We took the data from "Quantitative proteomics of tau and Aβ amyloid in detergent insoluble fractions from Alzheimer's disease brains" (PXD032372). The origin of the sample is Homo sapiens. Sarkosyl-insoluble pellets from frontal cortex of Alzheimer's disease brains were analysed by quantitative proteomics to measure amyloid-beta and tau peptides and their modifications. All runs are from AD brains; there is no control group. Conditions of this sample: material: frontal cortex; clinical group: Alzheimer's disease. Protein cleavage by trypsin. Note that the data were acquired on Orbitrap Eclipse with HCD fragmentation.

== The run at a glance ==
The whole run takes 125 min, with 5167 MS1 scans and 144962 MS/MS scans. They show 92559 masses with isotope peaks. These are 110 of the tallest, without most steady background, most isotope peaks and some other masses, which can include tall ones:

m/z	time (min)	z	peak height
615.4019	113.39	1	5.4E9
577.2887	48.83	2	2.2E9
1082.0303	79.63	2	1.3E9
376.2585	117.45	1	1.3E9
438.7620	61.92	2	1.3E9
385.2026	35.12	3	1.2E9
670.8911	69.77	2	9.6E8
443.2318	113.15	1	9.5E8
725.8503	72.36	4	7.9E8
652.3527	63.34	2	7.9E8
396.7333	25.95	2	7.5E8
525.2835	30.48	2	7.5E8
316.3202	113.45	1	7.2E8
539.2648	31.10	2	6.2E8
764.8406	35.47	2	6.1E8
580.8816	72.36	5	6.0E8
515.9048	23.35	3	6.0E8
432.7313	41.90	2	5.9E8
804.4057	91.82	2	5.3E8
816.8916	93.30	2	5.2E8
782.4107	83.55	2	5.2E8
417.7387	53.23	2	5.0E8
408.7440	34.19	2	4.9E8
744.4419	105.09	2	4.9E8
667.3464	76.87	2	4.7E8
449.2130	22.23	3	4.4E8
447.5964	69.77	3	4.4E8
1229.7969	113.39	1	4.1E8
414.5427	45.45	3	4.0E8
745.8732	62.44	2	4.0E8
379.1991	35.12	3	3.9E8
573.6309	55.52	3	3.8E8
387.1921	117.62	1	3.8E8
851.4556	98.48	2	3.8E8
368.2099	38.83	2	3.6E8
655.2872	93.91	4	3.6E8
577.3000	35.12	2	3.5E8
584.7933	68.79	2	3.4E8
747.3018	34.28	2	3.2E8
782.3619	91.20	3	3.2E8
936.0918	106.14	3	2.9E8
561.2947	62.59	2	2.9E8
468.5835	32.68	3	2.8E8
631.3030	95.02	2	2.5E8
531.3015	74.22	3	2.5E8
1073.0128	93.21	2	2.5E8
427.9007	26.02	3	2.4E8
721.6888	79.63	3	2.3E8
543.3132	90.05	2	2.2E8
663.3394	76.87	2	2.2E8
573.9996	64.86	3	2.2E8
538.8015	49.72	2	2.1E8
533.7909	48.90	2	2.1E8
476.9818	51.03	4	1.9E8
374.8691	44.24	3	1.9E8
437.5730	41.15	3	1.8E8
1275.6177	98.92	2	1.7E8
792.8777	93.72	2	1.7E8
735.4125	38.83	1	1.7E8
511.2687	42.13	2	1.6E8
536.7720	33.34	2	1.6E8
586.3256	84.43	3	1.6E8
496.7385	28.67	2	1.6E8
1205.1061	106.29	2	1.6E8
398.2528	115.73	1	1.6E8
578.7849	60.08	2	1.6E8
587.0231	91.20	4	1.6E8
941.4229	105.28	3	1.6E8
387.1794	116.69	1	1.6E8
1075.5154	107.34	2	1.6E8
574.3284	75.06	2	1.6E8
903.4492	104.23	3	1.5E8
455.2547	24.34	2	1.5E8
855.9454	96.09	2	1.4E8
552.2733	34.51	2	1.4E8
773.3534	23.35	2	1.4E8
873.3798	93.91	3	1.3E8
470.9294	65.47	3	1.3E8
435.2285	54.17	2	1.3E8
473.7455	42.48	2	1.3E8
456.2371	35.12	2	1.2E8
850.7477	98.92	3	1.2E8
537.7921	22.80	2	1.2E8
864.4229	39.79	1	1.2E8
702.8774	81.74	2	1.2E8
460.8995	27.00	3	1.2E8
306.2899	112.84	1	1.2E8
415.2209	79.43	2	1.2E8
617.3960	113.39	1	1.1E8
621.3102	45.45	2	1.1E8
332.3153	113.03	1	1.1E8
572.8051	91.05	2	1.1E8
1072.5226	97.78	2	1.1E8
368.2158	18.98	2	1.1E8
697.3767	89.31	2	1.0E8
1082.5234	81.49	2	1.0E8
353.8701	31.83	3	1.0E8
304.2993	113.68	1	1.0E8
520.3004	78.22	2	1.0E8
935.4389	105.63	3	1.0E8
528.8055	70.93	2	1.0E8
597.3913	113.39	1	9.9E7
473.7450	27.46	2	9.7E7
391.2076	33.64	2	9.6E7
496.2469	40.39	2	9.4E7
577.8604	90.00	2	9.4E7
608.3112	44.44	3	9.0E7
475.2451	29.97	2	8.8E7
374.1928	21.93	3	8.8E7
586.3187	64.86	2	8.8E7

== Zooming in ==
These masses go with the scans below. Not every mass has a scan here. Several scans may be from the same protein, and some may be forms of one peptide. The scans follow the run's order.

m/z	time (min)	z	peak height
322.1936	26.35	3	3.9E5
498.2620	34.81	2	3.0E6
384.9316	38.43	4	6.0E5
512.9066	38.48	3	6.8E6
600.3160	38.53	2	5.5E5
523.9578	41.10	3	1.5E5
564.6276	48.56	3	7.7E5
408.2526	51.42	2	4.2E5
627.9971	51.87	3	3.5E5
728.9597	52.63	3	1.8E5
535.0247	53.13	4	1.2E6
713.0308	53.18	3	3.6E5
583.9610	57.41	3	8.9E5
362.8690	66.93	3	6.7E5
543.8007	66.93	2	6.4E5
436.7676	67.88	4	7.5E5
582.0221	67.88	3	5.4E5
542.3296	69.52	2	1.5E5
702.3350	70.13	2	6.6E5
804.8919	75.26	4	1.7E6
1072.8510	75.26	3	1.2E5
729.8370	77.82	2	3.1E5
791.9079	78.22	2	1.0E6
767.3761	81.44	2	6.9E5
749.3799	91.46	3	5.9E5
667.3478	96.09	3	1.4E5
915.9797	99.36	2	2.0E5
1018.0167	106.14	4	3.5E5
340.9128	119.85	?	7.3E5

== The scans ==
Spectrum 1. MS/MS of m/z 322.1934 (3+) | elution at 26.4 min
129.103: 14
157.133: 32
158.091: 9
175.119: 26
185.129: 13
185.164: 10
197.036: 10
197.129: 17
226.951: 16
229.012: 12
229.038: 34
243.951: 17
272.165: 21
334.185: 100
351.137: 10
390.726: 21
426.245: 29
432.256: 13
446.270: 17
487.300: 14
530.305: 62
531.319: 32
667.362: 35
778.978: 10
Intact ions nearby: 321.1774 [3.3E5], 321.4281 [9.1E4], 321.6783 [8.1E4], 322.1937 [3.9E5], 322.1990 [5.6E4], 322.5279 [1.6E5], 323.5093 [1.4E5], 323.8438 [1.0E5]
Putative peptide: LALHNQIR (very high, 99%)
Ions assigned: a2 157.133, y1-NH3 158.091, y1 175.119, b2 185.129, y5 2+ 334.185, y6 2+ 390.726, y7 2+ 426.245, y4 530.305, y5 667.362

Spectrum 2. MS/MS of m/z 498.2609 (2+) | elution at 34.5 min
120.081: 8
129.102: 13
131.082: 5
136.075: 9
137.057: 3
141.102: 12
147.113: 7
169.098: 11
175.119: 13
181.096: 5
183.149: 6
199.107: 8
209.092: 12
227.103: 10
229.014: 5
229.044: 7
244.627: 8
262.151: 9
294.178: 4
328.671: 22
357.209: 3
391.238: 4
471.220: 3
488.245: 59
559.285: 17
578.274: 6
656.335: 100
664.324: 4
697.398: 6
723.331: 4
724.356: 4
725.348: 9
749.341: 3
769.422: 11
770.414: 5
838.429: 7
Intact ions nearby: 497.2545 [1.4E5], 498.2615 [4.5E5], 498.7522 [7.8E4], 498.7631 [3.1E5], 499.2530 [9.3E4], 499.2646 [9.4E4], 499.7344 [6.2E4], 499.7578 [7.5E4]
Putative peptide: EPLPAPESR (very high, 99%)
Ions assigned: internal PA-CO 141.102, internal PA 169.098, y1 175.119, a2 199.107, b2-H2O 209.092, b2 227.103, y4 2+ 244.627, y2 262.151, y6 2+ 328.671, y4-NH3 471.220, y4 488.245, y5 559.285, y6 656.335, y7 769.422

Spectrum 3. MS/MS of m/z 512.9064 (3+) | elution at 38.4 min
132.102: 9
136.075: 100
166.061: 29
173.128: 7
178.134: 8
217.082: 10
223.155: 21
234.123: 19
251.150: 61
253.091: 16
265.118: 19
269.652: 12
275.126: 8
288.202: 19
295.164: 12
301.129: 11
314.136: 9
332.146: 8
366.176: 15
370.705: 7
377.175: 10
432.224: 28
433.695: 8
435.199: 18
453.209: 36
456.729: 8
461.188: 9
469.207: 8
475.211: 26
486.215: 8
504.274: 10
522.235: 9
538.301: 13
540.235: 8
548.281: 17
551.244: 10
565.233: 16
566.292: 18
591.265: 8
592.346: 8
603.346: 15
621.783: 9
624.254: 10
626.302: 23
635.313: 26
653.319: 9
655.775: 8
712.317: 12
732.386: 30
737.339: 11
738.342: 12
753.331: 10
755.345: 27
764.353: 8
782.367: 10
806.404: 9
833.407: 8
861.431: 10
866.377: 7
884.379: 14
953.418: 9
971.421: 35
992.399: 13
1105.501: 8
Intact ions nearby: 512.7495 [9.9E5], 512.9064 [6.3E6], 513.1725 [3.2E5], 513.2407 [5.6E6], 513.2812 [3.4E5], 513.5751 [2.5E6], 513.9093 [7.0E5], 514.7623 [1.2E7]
Putative peptide: DSIHSLFDAQM(ox)TR (high, 90%)
Ions assigned: y7-H2O 2+ 433.695, b4-H2O 435.199, b4 453.209, b5-H2O 522.235, b5 540.235, b6-H2O 635.313, b6 653.319, y6 737.339, b7-H2O 782.367, y7-H2O 866.377, y7 884.379

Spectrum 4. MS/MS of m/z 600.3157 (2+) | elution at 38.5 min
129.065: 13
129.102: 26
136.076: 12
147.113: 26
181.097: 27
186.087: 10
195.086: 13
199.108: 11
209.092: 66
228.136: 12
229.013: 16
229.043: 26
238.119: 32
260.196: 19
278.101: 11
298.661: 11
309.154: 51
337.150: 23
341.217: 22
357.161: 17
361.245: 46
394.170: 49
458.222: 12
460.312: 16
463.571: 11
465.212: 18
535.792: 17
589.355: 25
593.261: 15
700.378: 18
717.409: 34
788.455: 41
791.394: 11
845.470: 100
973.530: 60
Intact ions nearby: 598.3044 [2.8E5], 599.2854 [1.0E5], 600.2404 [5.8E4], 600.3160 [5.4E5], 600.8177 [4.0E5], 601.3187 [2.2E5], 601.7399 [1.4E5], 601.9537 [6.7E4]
Putative peptide: EPGAGAQEVTLK (very high, 99%)
Ions assigned: internal GA 129.065, y1-H2O 129.102, y1 147.113, internal GAG 186.087, a2 199.108, b2-H2O 209.092, y2 260.196, b4-H2O 337.150, y3 361.245, b5-H2O 394.170, internal QEVT 458.222, y4 460.312, b6-H2O 465.212, y11 2+ 535.792, y5 589.355, b7-H2O 593.261, y6-NH3 700.378, y6 717.409, y7 788.455, y8 845.470, y10 973.530

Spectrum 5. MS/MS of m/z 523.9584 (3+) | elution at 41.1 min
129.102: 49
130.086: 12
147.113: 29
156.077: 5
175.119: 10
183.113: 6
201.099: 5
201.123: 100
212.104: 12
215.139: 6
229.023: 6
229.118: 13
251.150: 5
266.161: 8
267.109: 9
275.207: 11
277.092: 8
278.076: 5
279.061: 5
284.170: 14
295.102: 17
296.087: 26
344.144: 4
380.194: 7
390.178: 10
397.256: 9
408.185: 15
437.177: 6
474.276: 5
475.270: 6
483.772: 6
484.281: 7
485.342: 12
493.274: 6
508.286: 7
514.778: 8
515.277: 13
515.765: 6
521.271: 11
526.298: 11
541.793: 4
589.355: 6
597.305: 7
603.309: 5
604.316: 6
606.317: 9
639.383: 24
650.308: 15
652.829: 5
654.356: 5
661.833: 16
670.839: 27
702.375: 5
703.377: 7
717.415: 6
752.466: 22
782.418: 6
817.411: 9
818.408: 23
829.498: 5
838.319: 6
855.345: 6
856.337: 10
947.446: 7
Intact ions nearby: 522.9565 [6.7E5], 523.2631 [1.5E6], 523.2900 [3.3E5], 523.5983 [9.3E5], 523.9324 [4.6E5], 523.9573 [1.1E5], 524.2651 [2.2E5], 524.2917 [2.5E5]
Compared with scan 4, this peptide measures about 370.24 Da heavier. Recurring here: that scan's y1, y5 and y6.
Putative peptide: TLREPGAGAQEVTLK (high, 90%)
Ions assigned: y1-H2O 129.102, y1-NH3 130.086, y1 147.113, b2 215.139, y5 589.355, b6 654.356, b14-H2O 2+ 703.377, y6 717.415, b8 782.418

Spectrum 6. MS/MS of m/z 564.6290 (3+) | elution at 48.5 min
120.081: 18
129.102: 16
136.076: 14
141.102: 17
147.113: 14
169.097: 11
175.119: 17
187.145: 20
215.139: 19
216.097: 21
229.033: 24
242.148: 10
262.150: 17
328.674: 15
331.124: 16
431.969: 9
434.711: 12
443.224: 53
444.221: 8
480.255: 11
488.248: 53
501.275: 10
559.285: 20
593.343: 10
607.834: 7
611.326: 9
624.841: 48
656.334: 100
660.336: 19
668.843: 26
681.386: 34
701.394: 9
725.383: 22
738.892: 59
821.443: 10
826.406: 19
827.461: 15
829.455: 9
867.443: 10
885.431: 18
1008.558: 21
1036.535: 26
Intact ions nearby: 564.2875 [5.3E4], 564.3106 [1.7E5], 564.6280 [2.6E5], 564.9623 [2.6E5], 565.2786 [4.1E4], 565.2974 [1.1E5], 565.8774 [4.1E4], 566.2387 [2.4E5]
Relative to scan 2, the neutral mass is about 696.36 Da heavier. Recurring here: that scan's y1, y2, y4, y5, y6 and y6 2+.
Putative peptide: SQDLPREPLPAPESR (very high, 99%)
Ions assigned: internal PA-CO 141.102, internal PA 169.097, y1 175.119, b2 216.097, y2 262.150, y6 2+ 328.674, b3 331.124, internal PREP 480.255, y4 488.248, y5 559.285, internal PREPL 593.343, y11 2+ 624.841, y6 656.334, y12 2+ 681.386, y13 2+ 738.892, b7 826.406, b9 1036.535

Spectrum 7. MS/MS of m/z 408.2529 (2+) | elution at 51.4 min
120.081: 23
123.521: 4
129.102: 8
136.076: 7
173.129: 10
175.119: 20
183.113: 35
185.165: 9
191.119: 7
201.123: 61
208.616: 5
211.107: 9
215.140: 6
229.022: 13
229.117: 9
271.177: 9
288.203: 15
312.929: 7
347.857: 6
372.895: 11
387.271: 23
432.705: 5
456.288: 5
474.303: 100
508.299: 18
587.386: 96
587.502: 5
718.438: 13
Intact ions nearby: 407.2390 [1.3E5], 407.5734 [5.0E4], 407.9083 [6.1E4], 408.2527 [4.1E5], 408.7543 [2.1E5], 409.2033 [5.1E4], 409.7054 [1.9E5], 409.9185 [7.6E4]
Putative peptide: EVLSVIR (very high, 98%)
Ions assigned: y1 175.119, a2 201.123, b2-H2O 211.107, b2 229.117, y2-NH3 271.177, y2 288.203, y3 387.271, y4-H2O 456.288, y4 474.303, y5 587.386

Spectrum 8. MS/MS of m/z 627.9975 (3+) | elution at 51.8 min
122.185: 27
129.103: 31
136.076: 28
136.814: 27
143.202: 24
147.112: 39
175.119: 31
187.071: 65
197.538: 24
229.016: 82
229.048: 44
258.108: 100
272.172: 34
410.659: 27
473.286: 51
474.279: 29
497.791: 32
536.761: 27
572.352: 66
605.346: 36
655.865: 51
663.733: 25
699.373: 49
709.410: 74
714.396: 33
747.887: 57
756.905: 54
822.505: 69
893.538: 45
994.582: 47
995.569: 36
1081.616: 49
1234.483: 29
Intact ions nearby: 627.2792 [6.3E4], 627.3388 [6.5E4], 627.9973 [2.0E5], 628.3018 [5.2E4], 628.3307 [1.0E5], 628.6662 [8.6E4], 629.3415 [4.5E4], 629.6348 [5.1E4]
Putative peptide: ADAINSTQSTALHVAVQR (very high, 99%)
Ions assigned: y1 175.119, b2 187.071, b3 258.108, y4 473.286, y9 2+ 497.791, y5 572.352, y11 2+ 605.346, y12 2+ 655.865, y13 2+ 699.373, y6 709.410, y14-NH3 2+ 747.887, y7 822.505, y8 893.538, y9 994.582, y10 1081.616

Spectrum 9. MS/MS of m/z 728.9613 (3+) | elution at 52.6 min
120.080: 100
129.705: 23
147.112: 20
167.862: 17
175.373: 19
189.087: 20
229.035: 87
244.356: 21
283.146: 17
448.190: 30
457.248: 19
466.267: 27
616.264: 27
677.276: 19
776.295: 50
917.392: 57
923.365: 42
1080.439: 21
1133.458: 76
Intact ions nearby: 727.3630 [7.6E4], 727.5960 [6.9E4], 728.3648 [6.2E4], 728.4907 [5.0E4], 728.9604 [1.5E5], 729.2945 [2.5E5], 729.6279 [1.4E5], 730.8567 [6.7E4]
Putative peptide: TNREDC(cam)FESESEDEFYK (high, 90%)
Ions assigned: immonium F 120.080, y1 147.112, y3 457.248, b5 616.264, b6 776.295, y7 917.392, b7 923.365, y9 1133.458

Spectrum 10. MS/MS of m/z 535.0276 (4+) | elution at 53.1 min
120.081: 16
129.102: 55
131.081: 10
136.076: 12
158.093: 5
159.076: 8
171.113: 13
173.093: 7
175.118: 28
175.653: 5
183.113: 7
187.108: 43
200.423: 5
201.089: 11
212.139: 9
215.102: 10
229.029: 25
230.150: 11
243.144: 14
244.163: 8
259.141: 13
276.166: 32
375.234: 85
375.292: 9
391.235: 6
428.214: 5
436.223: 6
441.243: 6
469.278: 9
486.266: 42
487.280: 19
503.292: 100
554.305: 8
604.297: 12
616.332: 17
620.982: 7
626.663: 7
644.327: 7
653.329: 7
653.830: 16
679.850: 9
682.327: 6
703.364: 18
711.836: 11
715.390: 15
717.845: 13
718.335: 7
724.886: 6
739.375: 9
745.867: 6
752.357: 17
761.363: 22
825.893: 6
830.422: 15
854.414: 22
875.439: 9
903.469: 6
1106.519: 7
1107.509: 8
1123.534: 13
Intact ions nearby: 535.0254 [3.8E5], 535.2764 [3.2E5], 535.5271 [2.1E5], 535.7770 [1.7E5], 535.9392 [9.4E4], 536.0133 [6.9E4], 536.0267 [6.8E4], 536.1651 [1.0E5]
Putative peptide: ASTKVEVDM(ox)EKAESLQVTR (very high, 99%)
Ions assigned: a2 131.081, y1-NH3 158.093, b2 159.076, internal AE-CO 173.093, y1 175.118, internal VD-CO 187.108, internal AE 201.089, internal TK-H2O 212.139, internal VD 215.102, internal TK 230.150, y4-H2O 2+ 243.144, y2-NH3 259.141, y2 276.166, y3 375.234, b5-H2O 469.278, y4-NH3 486.266, b5 487.280, y4 503.292, b6 616.332, y16 3+ 626.663, b12-H2O 2+ 644.327, b12 2+ 653.329, y12-CH4SO 2+ 679.850, y12 2+ 711.836, b7 715.390, b13 2+ 717.845, b14-H2O 2+ 752.357, b14 2+ 761.363, y14 2+ 825.893, b8 830.422, y15 2+ 875.439, b10 1106.519

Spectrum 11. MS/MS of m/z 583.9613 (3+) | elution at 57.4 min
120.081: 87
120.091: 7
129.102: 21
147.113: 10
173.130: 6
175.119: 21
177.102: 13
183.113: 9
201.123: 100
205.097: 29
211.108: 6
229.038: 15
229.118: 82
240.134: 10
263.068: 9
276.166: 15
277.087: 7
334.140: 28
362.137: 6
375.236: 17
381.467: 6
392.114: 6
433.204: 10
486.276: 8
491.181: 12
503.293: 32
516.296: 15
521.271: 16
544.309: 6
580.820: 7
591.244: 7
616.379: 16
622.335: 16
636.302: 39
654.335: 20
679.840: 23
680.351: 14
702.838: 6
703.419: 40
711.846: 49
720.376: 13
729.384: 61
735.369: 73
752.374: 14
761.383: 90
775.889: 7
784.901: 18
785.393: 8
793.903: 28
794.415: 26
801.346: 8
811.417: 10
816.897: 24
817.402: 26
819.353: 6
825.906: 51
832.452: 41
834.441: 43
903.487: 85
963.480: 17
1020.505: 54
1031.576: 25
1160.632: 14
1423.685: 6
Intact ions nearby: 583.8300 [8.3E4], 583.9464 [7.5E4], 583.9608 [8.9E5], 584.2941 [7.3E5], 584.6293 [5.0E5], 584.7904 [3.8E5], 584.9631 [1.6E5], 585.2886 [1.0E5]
Against scan 10, the neutral mass is about 387.22 Da lighter. Recurring here: scan 10's y1, y2, y3, y4, y12 2+ and y14 2+. Moved by the same mass: that scan's b6 to 229.118 (b2 here).
Putative peptide: VEVDM(ox)EKAESLQVTR (very high, 99%)
Ions assigned: y1 175.119, a2 201.123, b2-H2O 211.108, b2 229.118, internal DM(ox) 263.068, y2 276.166, internal M(ox)E 277.087, internal VDM(ox) 362.137, y3 375.236, internal DM(ox)E 392.114, internal EVDM(ox) 491.181, y4 503.293, y9 2+ 516.296, y10 2+ 580.820, y5 616.379, y11-CH4SO 2+ 622.335, y11 2+ 654.335, y12-H2O 2+ 702.838, y12 2+ 711.846, y13-CH4SO 2+ 729.384, y13-H2O 2+ 752.374, y13 2+ 761.383, y14-CH4SO 2+ 793.903, y14-H2O 2+ 816.897, y14-H2O 2+ M+1 817.402, y14 2+ 825.906, y7 832.452, y8 903.487, y9 1031.576, y10 1160.632

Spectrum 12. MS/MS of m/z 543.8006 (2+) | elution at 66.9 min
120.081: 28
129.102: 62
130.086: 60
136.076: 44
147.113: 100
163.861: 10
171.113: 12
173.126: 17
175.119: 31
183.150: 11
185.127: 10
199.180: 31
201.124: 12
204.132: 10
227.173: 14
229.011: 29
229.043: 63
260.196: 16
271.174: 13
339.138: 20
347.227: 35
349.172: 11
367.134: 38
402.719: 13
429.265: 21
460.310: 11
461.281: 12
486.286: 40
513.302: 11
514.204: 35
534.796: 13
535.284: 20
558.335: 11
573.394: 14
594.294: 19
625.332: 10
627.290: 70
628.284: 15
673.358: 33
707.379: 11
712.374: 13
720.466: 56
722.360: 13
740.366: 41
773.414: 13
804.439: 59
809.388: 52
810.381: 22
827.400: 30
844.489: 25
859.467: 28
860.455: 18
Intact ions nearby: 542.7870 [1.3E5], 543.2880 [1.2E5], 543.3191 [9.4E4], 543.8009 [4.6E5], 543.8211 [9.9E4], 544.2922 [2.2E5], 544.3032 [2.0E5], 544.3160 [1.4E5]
Putative peptide: N(deam)GGHFLISIK (very high, 99%)
Ions assigned: immonium F 120.081, y1-H2O 129.102, y1-NH3 130.086, y1 147.113, internal IS-CO 173.126, internal LI-CO 199.180, internal IS 201.124, internal LI 227.173, y2 260.196, a4 339.138, y3 347.227, b4 367.134, y7 2+ 429.265, y4 460.310, y9 2+ 486.286, b5 514.204, p-H2O 2+ 534.796, p-NH3 2+ 535.284, y5 573.394, b6 627.290, a7 712.374, y6 720.466, b7-H2O 722.360, b7 740.366, b8-H2O 809.388, b8-NH3 810.381, b8 827.400

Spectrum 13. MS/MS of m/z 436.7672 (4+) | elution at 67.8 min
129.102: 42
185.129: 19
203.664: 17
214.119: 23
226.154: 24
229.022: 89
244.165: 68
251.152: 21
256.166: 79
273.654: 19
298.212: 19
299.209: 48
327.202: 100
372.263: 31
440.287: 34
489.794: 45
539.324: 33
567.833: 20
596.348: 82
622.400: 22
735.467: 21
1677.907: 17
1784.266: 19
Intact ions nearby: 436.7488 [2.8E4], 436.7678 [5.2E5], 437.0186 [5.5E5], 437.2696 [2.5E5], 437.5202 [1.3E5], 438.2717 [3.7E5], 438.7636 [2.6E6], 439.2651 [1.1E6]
Putative peptide: LAAAILGGVDQIHIKPK (very high, 99%)
Ions assigned: y1-H2O 129.102, b2 185.129, internal AAA 214.119, y2-H2O 226.154, y2 244.165, internal IH 251.152, b3 256.166, internal AIL 298.212, a4 299.209, b4 327.202, y3 372.263, b5 440.287, y8 2+ 489.794, y9 2+ 539.324, y10 2+ 567.833, y11 2+ 596.348, y5 622.400

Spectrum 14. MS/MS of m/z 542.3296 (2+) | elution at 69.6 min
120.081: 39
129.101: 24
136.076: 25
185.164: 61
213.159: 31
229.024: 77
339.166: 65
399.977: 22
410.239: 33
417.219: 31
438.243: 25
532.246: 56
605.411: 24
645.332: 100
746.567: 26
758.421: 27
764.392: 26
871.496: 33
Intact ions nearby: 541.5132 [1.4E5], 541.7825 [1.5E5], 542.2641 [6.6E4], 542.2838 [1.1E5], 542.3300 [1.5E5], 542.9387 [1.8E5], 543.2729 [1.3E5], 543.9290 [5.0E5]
Putative peptide: VILLENLNR (high, 90%)
Ions assigned: a2 185.164, b2 213.159, y5 645.332, y6 758.421, y7 871.496

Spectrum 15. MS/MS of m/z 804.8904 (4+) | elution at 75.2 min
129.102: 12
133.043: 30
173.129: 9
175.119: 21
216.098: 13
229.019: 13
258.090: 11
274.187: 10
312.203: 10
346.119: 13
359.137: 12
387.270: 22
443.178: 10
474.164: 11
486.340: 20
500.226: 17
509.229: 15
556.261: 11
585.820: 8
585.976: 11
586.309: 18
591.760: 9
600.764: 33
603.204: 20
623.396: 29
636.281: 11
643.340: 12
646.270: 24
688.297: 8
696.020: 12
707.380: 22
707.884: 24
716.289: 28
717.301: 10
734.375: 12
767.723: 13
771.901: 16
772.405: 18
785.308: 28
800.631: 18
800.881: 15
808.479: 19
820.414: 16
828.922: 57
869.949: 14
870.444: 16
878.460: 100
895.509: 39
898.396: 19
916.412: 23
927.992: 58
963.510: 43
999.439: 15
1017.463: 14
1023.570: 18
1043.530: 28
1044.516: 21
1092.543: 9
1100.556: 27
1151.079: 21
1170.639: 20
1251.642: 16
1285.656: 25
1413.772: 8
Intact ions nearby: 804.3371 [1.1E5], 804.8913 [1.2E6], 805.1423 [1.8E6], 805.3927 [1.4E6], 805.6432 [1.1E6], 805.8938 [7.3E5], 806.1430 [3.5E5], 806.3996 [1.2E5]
Putative peptide: C(cam)PTDELSLTNC(cam)AVVNEKDFQSGQHVIVR (high, 95%)
Ions assigned: a1 133.043, y1 175.119, internal TN 216.098, b2 258.090, y2 274.187, y5 2+ 312.203, internal NC(cam)A 346.119, b3 359.137, y3 387.270, internal PTDE 443.178, b4 474.164, y4 486.340, internal PTDEL 556.261, y10 2+ 585.820, y15 3+ 585.976, y15 3+ M+1 586.309, b5 603.204, y5 623.396, y11 2+ 643.340, a6 688.297, y18 3+ 696.020, y12 2+ 707.380, y12 2+ M+1 707.884, b6 716.289, y20 3+ 767.723, y13 2+ 771.901, y13 2+ M+1 772.405, b7-H2O 785.308, p-NH3 4+ 800.631, p-NH3 4+ M+1 800.881, y7 808.479, y14-NH3 2+ 820.414, y14 2+ 828.922, y15-NH3 2+ 869.949, y15-NH3 2+ M+1 870.444, y15 2+ 878.460, y8 895.509, b8-H2O 898.396, b8 916.412, y16 2+ 927.992, y17 2+ 963.510, b9-H2O 999.439, b9 1017.463, y9 1023.570, y18 2+ 1043.530, y19 2+ 1100.556, y20 2+ 1151.079, y10 1170.639, y11 1285.656, y12 1413.772

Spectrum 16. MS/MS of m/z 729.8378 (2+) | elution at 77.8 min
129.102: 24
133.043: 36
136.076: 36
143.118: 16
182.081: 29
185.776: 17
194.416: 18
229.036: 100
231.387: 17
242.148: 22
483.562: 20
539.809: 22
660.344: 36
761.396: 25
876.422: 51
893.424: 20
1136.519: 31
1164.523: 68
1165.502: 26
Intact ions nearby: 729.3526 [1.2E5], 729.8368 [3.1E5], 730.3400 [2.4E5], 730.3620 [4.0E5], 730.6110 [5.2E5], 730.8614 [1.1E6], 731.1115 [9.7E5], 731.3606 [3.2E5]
Putative peptide: DRFQLTDC(cam)QIY (very high, 99%)
Ions assigned: immonium C(cam) 133.043, immonium Y 136.076, y1 182.081, internal QL 242.148, b5 660.344, b6 761.396, b7 876.422, a9 1136.519, b9 1164.523

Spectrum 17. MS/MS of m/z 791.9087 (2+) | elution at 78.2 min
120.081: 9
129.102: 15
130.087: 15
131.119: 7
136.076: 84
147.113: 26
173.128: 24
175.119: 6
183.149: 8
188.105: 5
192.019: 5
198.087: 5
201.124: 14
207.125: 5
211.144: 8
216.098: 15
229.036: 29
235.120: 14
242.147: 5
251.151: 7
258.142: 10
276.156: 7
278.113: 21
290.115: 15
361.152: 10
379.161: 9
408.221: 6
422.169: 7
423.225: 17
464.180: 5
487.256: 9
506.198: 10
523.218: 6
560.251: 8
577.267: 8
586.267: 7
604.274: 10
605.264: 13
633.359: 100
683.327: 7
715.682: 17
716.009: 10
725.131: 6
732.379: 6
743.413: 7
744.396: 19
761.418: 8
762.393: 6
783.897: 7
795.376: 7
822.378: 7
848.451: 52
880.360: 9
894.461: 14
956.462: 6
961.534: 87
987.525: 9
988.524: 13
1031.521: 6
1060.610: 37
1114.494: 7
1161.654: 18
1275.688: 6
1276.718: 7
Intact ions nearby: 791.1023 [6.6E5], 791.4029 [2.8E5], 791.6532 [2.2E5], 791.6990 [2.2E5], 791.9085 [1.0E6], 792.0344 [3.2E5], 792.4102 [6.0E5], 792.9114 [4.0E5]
Putative peptide: GSYNTVLSQPLFEK (very high, 99%)
Ions assigned: immonium F 120.081, y1-H2O 129.102, y1-NH3 130.087, immonium Y 136.076, y1 147.113, internal TV-CO 173.128, internal PL-CO 183.149, internal NT-H2O 198.087, internal TV 201.124, internal PL 211.144, internal NT 216.098, y2-H2O 258.142, y2 276.156, internal YN 278.113, b3-H2O 290.115, internal YNT-H2O 361.152, internal YNT 379.161, b4 422.169, y3 423.225, internal PLFE 487.256, b5-NH3 506.198, b5 523.218, b6-H2O 604.274, b6-NH3 605.264, y5 633.359, y6-H2O 743.413, y6-NH3 744.396, y6 761.418, y7 848.451, y8 961.534, y9 1060.610, y10 1161.654, y11 1275.688

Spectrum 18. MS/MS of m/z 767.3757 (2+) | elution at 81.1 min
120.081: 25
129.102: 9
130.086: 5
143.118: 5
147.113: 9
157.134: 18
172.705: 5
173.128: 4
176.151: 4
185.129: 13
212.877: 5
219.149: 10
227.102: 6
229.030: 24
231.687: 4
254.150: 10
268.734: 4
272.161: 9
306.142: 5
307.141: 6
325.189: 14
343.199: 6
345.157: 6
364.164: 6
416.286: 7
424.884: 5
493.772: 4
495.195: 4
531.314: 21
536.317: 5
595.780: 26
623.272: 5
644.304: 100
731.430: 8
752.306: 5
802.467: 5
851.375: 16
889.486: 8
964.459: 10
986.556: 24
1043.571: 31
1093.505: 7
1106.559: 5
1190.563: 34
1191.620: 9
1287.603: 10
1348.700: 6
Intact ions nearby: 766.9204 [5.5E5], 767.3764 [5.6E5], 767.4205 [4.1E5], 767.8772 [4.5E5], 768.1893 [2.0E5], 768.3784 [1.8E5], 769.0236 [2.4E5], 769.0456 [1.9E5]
Putative peptide: VFPPEIVEQMGC(cam)K (very high, 99%)
Ions assigned: immonium F 120.081, y1-H2O 129.102, y1-NH3 130.086, y1 147.113, a2 219.149, internal PE 227.102, y2 307.141, y3 364.164, y10 2+ 595.780, y5 623.272, y11 2+ 644.304, y6 752.306, y7 851.375, y8 964.459, y9 1093.505, y10 1190.563, y11 1287.603

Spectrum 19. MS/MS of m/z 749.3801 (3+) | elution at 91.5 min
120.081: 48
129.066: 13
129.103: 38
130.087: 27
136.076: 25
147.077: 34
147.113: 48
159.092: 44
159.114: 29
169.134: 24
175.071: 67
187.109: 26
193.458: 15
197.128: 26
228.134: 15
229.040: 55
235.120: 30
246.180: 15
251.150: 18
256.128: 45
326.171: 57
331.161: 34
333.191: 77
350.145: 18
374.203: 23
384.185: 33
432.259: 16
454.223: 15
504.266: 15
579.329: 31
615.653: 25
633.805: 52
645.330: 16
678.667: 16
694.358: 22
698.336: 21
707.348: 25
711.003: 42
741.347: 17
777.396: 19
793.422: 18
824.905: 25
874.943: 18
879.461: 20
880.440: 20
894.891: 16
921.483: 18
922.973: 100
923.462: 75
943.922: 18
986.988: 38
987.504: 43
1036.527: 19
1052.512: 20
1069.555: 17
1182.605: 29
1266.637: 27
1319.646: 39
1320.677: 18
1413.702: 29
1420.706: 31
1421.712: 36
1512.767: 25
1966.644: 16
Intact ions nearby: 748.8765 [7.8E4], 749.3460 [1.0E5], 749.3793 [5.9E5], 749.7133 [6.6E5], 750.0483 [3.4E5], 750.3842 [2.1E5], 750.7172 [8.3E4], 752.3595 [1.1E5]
Putative peptide: SSVGAPVEVTHNFQVDFVWK (very high, 99%)
Ions assigned: immonium F 120.081, internal GA 129.066, y1-H2O 129.103, y1-NH3 130.087, a2 147.077, y1 147.113, immonium W 159.092, internal SV-CO 159.114, internal PV-CO 169.134, b2 175.071, internal SV 187.109, internal PV 197.128, internal QV 228.134, b3-H2O 256.128, internal PVE 326.171, b4 331.161, y2 333.191, b5-H2O 384.185, y3 432.259, y4 579.329, y5 694.358, y6 793.422, y13 2+ 824.905, y7 921.483, y15 2+ 922.973, y17 2+ 986.988, y18 2+ 1036.527, y9 1182.605, y10 1319.646, y11 1420.706, y11 M+1 1421.712

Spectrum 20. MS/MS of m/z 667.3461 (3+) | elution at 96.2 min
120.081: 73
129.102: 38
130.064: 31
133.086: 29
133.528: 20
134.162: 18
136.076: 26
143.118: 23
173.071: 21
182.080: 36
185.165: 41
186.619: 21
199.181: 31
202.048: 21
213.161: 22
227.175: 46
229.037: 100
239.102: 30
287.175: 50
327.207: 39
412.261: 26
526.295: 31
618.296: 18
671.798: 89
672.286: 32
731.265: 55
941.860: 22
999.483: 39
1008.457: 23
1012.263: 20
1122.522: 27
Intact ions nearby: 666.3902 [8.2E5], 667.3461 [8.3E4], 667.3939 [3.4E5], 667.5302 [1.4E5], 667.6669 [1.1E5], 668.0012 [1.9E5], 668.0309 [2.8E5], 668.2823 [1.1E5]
Putative peptide: none found

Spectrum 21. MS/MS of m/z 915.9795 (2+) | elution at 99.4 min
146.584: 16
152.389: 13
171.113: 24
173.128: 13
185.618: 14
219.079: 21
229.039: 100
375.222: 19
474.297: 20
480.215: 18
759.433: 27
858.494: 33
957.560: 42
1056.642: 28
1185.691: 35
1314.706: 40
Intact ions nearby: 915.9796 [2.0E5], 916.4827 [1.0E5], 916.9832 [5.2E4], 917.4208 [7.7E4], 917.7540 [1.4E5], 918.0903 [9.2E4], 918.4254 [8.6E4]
Putative peptide: MSINAEEVVVGDLVEVK (very high, 99%)
Ions assigned: b2 219.079, y3 375.222, y4 474.297, y7 759.433, y8 858.494, y9 957.560, y10 1056.642, y11 1185.691, y12 1314.706

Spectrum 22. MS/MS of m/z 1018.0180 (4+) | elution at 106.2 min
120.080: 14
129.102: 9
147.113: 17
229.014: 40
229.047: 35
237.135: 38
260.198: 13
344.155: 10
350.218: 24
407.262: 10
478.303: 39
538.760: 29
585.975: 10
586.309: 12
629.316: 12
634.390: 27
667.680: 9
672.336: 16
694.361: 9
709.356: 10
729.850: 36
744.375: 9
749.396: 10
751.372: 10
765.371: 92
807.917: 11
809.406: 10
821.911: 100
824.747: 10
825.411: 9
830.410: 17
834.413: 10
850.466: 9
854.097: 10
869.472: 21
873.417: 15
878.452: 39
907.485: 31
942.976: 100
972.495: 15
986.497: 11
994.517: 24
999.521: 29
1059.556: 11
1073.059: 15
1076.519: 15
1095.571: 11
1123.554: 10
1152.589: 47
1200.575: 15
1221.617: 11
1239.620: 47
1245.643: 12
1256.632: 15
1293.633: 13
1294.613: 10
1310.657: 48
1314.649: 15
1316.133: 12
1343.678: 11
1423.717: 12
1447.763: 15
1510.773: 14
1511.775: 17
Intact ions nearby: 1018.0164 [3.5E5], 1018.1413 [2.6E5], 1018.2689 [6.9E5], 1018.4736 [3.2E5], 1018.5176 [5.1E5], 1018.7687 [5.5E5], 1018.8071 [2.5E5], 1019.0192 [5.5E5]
Putative peptide: VHISDASTHQPVADALIEIFTNQASIASGTSGTDGVAFIK (very high, 99%)
Ions assigned: immonium F 120.080, y1-H2O 129.102, y1 147.113, b2 237.135, y2 260.198, internal TNQ 344.155, b3 350.218, y3 407.262, y4 478.303, b10 2+ 538.760, b17 3+ 585.975, b17 3+ M+1 586.309, y6 634.390, b13 2+ 672.336, b14 2+ 729.850, b21 3+ 749.396, b15 2+ 765.371, b16 2+ 821.911, y8 850.466, b17 2+ 878.452, y9 907.485, b18 2+ 942.976, y10 994.517, b19 2+ 999.521, b20 2+ 1073.059, b10 1076.519, y11 1095.571, b21 2+ 1123.554, y12 1152.589, b37 3+ 1221.617, y13 1239.620, y14-NH3 1293.633, y14 1310.657, b25-H2O 2+ 1314.649, b13 1343.678, y15 1423.717, y16 1510.773, y16 M+1 1511.775

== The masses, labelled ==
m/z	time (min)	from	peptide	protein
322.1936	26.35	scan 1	LALHNQIR	UPF1
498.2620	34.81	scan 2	EPLPAPESR	STK32C
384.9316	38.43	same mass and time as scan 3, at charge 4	DSIHSLFDAQM(ox)TR	CUL9
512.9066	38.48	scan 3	DSIHSLFDAQM(ox)TR	CUL9
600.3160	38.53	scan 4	EPGAGAQEVTLK	FAM171A1
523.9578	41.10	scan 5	TLREPGAGAQEVTLK	FAM171A1
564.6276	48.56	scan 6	SQDLPREPLPAPESR	STK32C
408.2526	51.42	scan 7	EVLSVIR	DPYSL2 (or a close relative)
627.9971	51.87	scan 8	ADAINSTQSTALHVAVQR	MIB2
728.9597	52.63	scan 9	TNREDC(cam)FESESEDEFYK	GPRASP2
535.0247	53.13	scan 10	ASTKVEVDM(ox)EKAESLQVTR	NSF
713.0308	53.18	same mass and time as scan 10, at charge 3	ASTKVEVDM(ox)EKAESLQVTR	NSF
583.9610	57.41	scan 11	VEVDM(ox)EKAESLQVTR	NSF
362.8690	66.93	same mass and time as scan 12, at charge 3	N(deam)GGHFLISIK	FBLL1
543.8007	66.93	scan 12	N(deam)GGHFLISIK	FBLL1
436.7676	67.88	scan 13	LAAAILGGVDQIHIKPK	FBLL1
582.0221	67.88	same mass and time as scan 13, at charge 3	LAAAILGGVDQIHIKPK	FBLL1
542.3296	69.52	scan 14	VILLENLNR	CUL9
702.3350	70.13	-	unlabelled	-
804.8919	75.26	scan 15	C(cam)PTDELSLTNC(cam)AVVNEKDFQSGQHVIVR	NSF
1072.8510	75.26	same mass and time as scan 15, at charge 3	C(cam)PTDELSLTNC(cam)AVVNEKDFQSGQHVIVR	NSF
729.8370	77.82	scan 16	DRFQLTDC(cam)QIY	DPYSL2
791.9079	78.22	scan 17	GSYNTVLSQPLFEK	FAM171A1
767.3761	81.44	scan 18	VFPPEIVEQMGC(cam)K	NSF
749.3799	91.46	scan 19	SSVGAPVEVTHNFQVDFVWK	UPF1
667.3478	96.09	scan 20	unlabelled	-
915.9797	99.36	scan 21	MSINAEEVVVGDLVEVK	ATP1A1
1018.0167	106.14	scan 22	VHISDASTHQPVADALIEIFTNQASIASGTSGTDGVAFIK	FAM171A1
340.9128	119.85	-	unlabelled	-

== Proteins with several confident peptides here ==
- Scans 1 and 19: 2 peptides of Regulator of nonsense transcripts 1 (UPF1, Q92900). These scans cover residues 408-427 and 570-577 of its 1129 residues.
- Scans 2 and 6: 2 peptides of Serine/threonine-protein kinase 32C (STK32C, Q86UX6). These scans cover residues 444-458 of its 486 residues.
- Scans 3 and 14: 2 peptides of Cullin-9 (CUL9, Q8IWT3). These scans cover residues 817-829 and 1261-1269 of its 2517 residues.
- Scans 4, 5, 17 and 22: 4 peptides of Protein FAM171A1 (FAM171A1, Q5VUB5). These scans cover residues 23-77 and 487-500 of its 890 residues.
- Scans 7 and 16: 2 peptides of Dihydropyrimidinase-related protein 2 (DPYSL2, Q16555). These scans cover residues 172-189 of its 572 residues. 1 of the peptides could also come from a close relative.
- Scans 10, 11, 15 and 18: 4 peptides of Vesicle-fusing ATPase (NSF, P46459). These scans cover residues 11-38, 239-251 and 459-477 of its 744 residues.
- Scans 12 and 13: 2 peptides of RNA 2'-O-methyltransferase FBLL1 (FBLL1, A6NHQ2). These scans cover residues 156-172 and 268-277 of its 334 residues.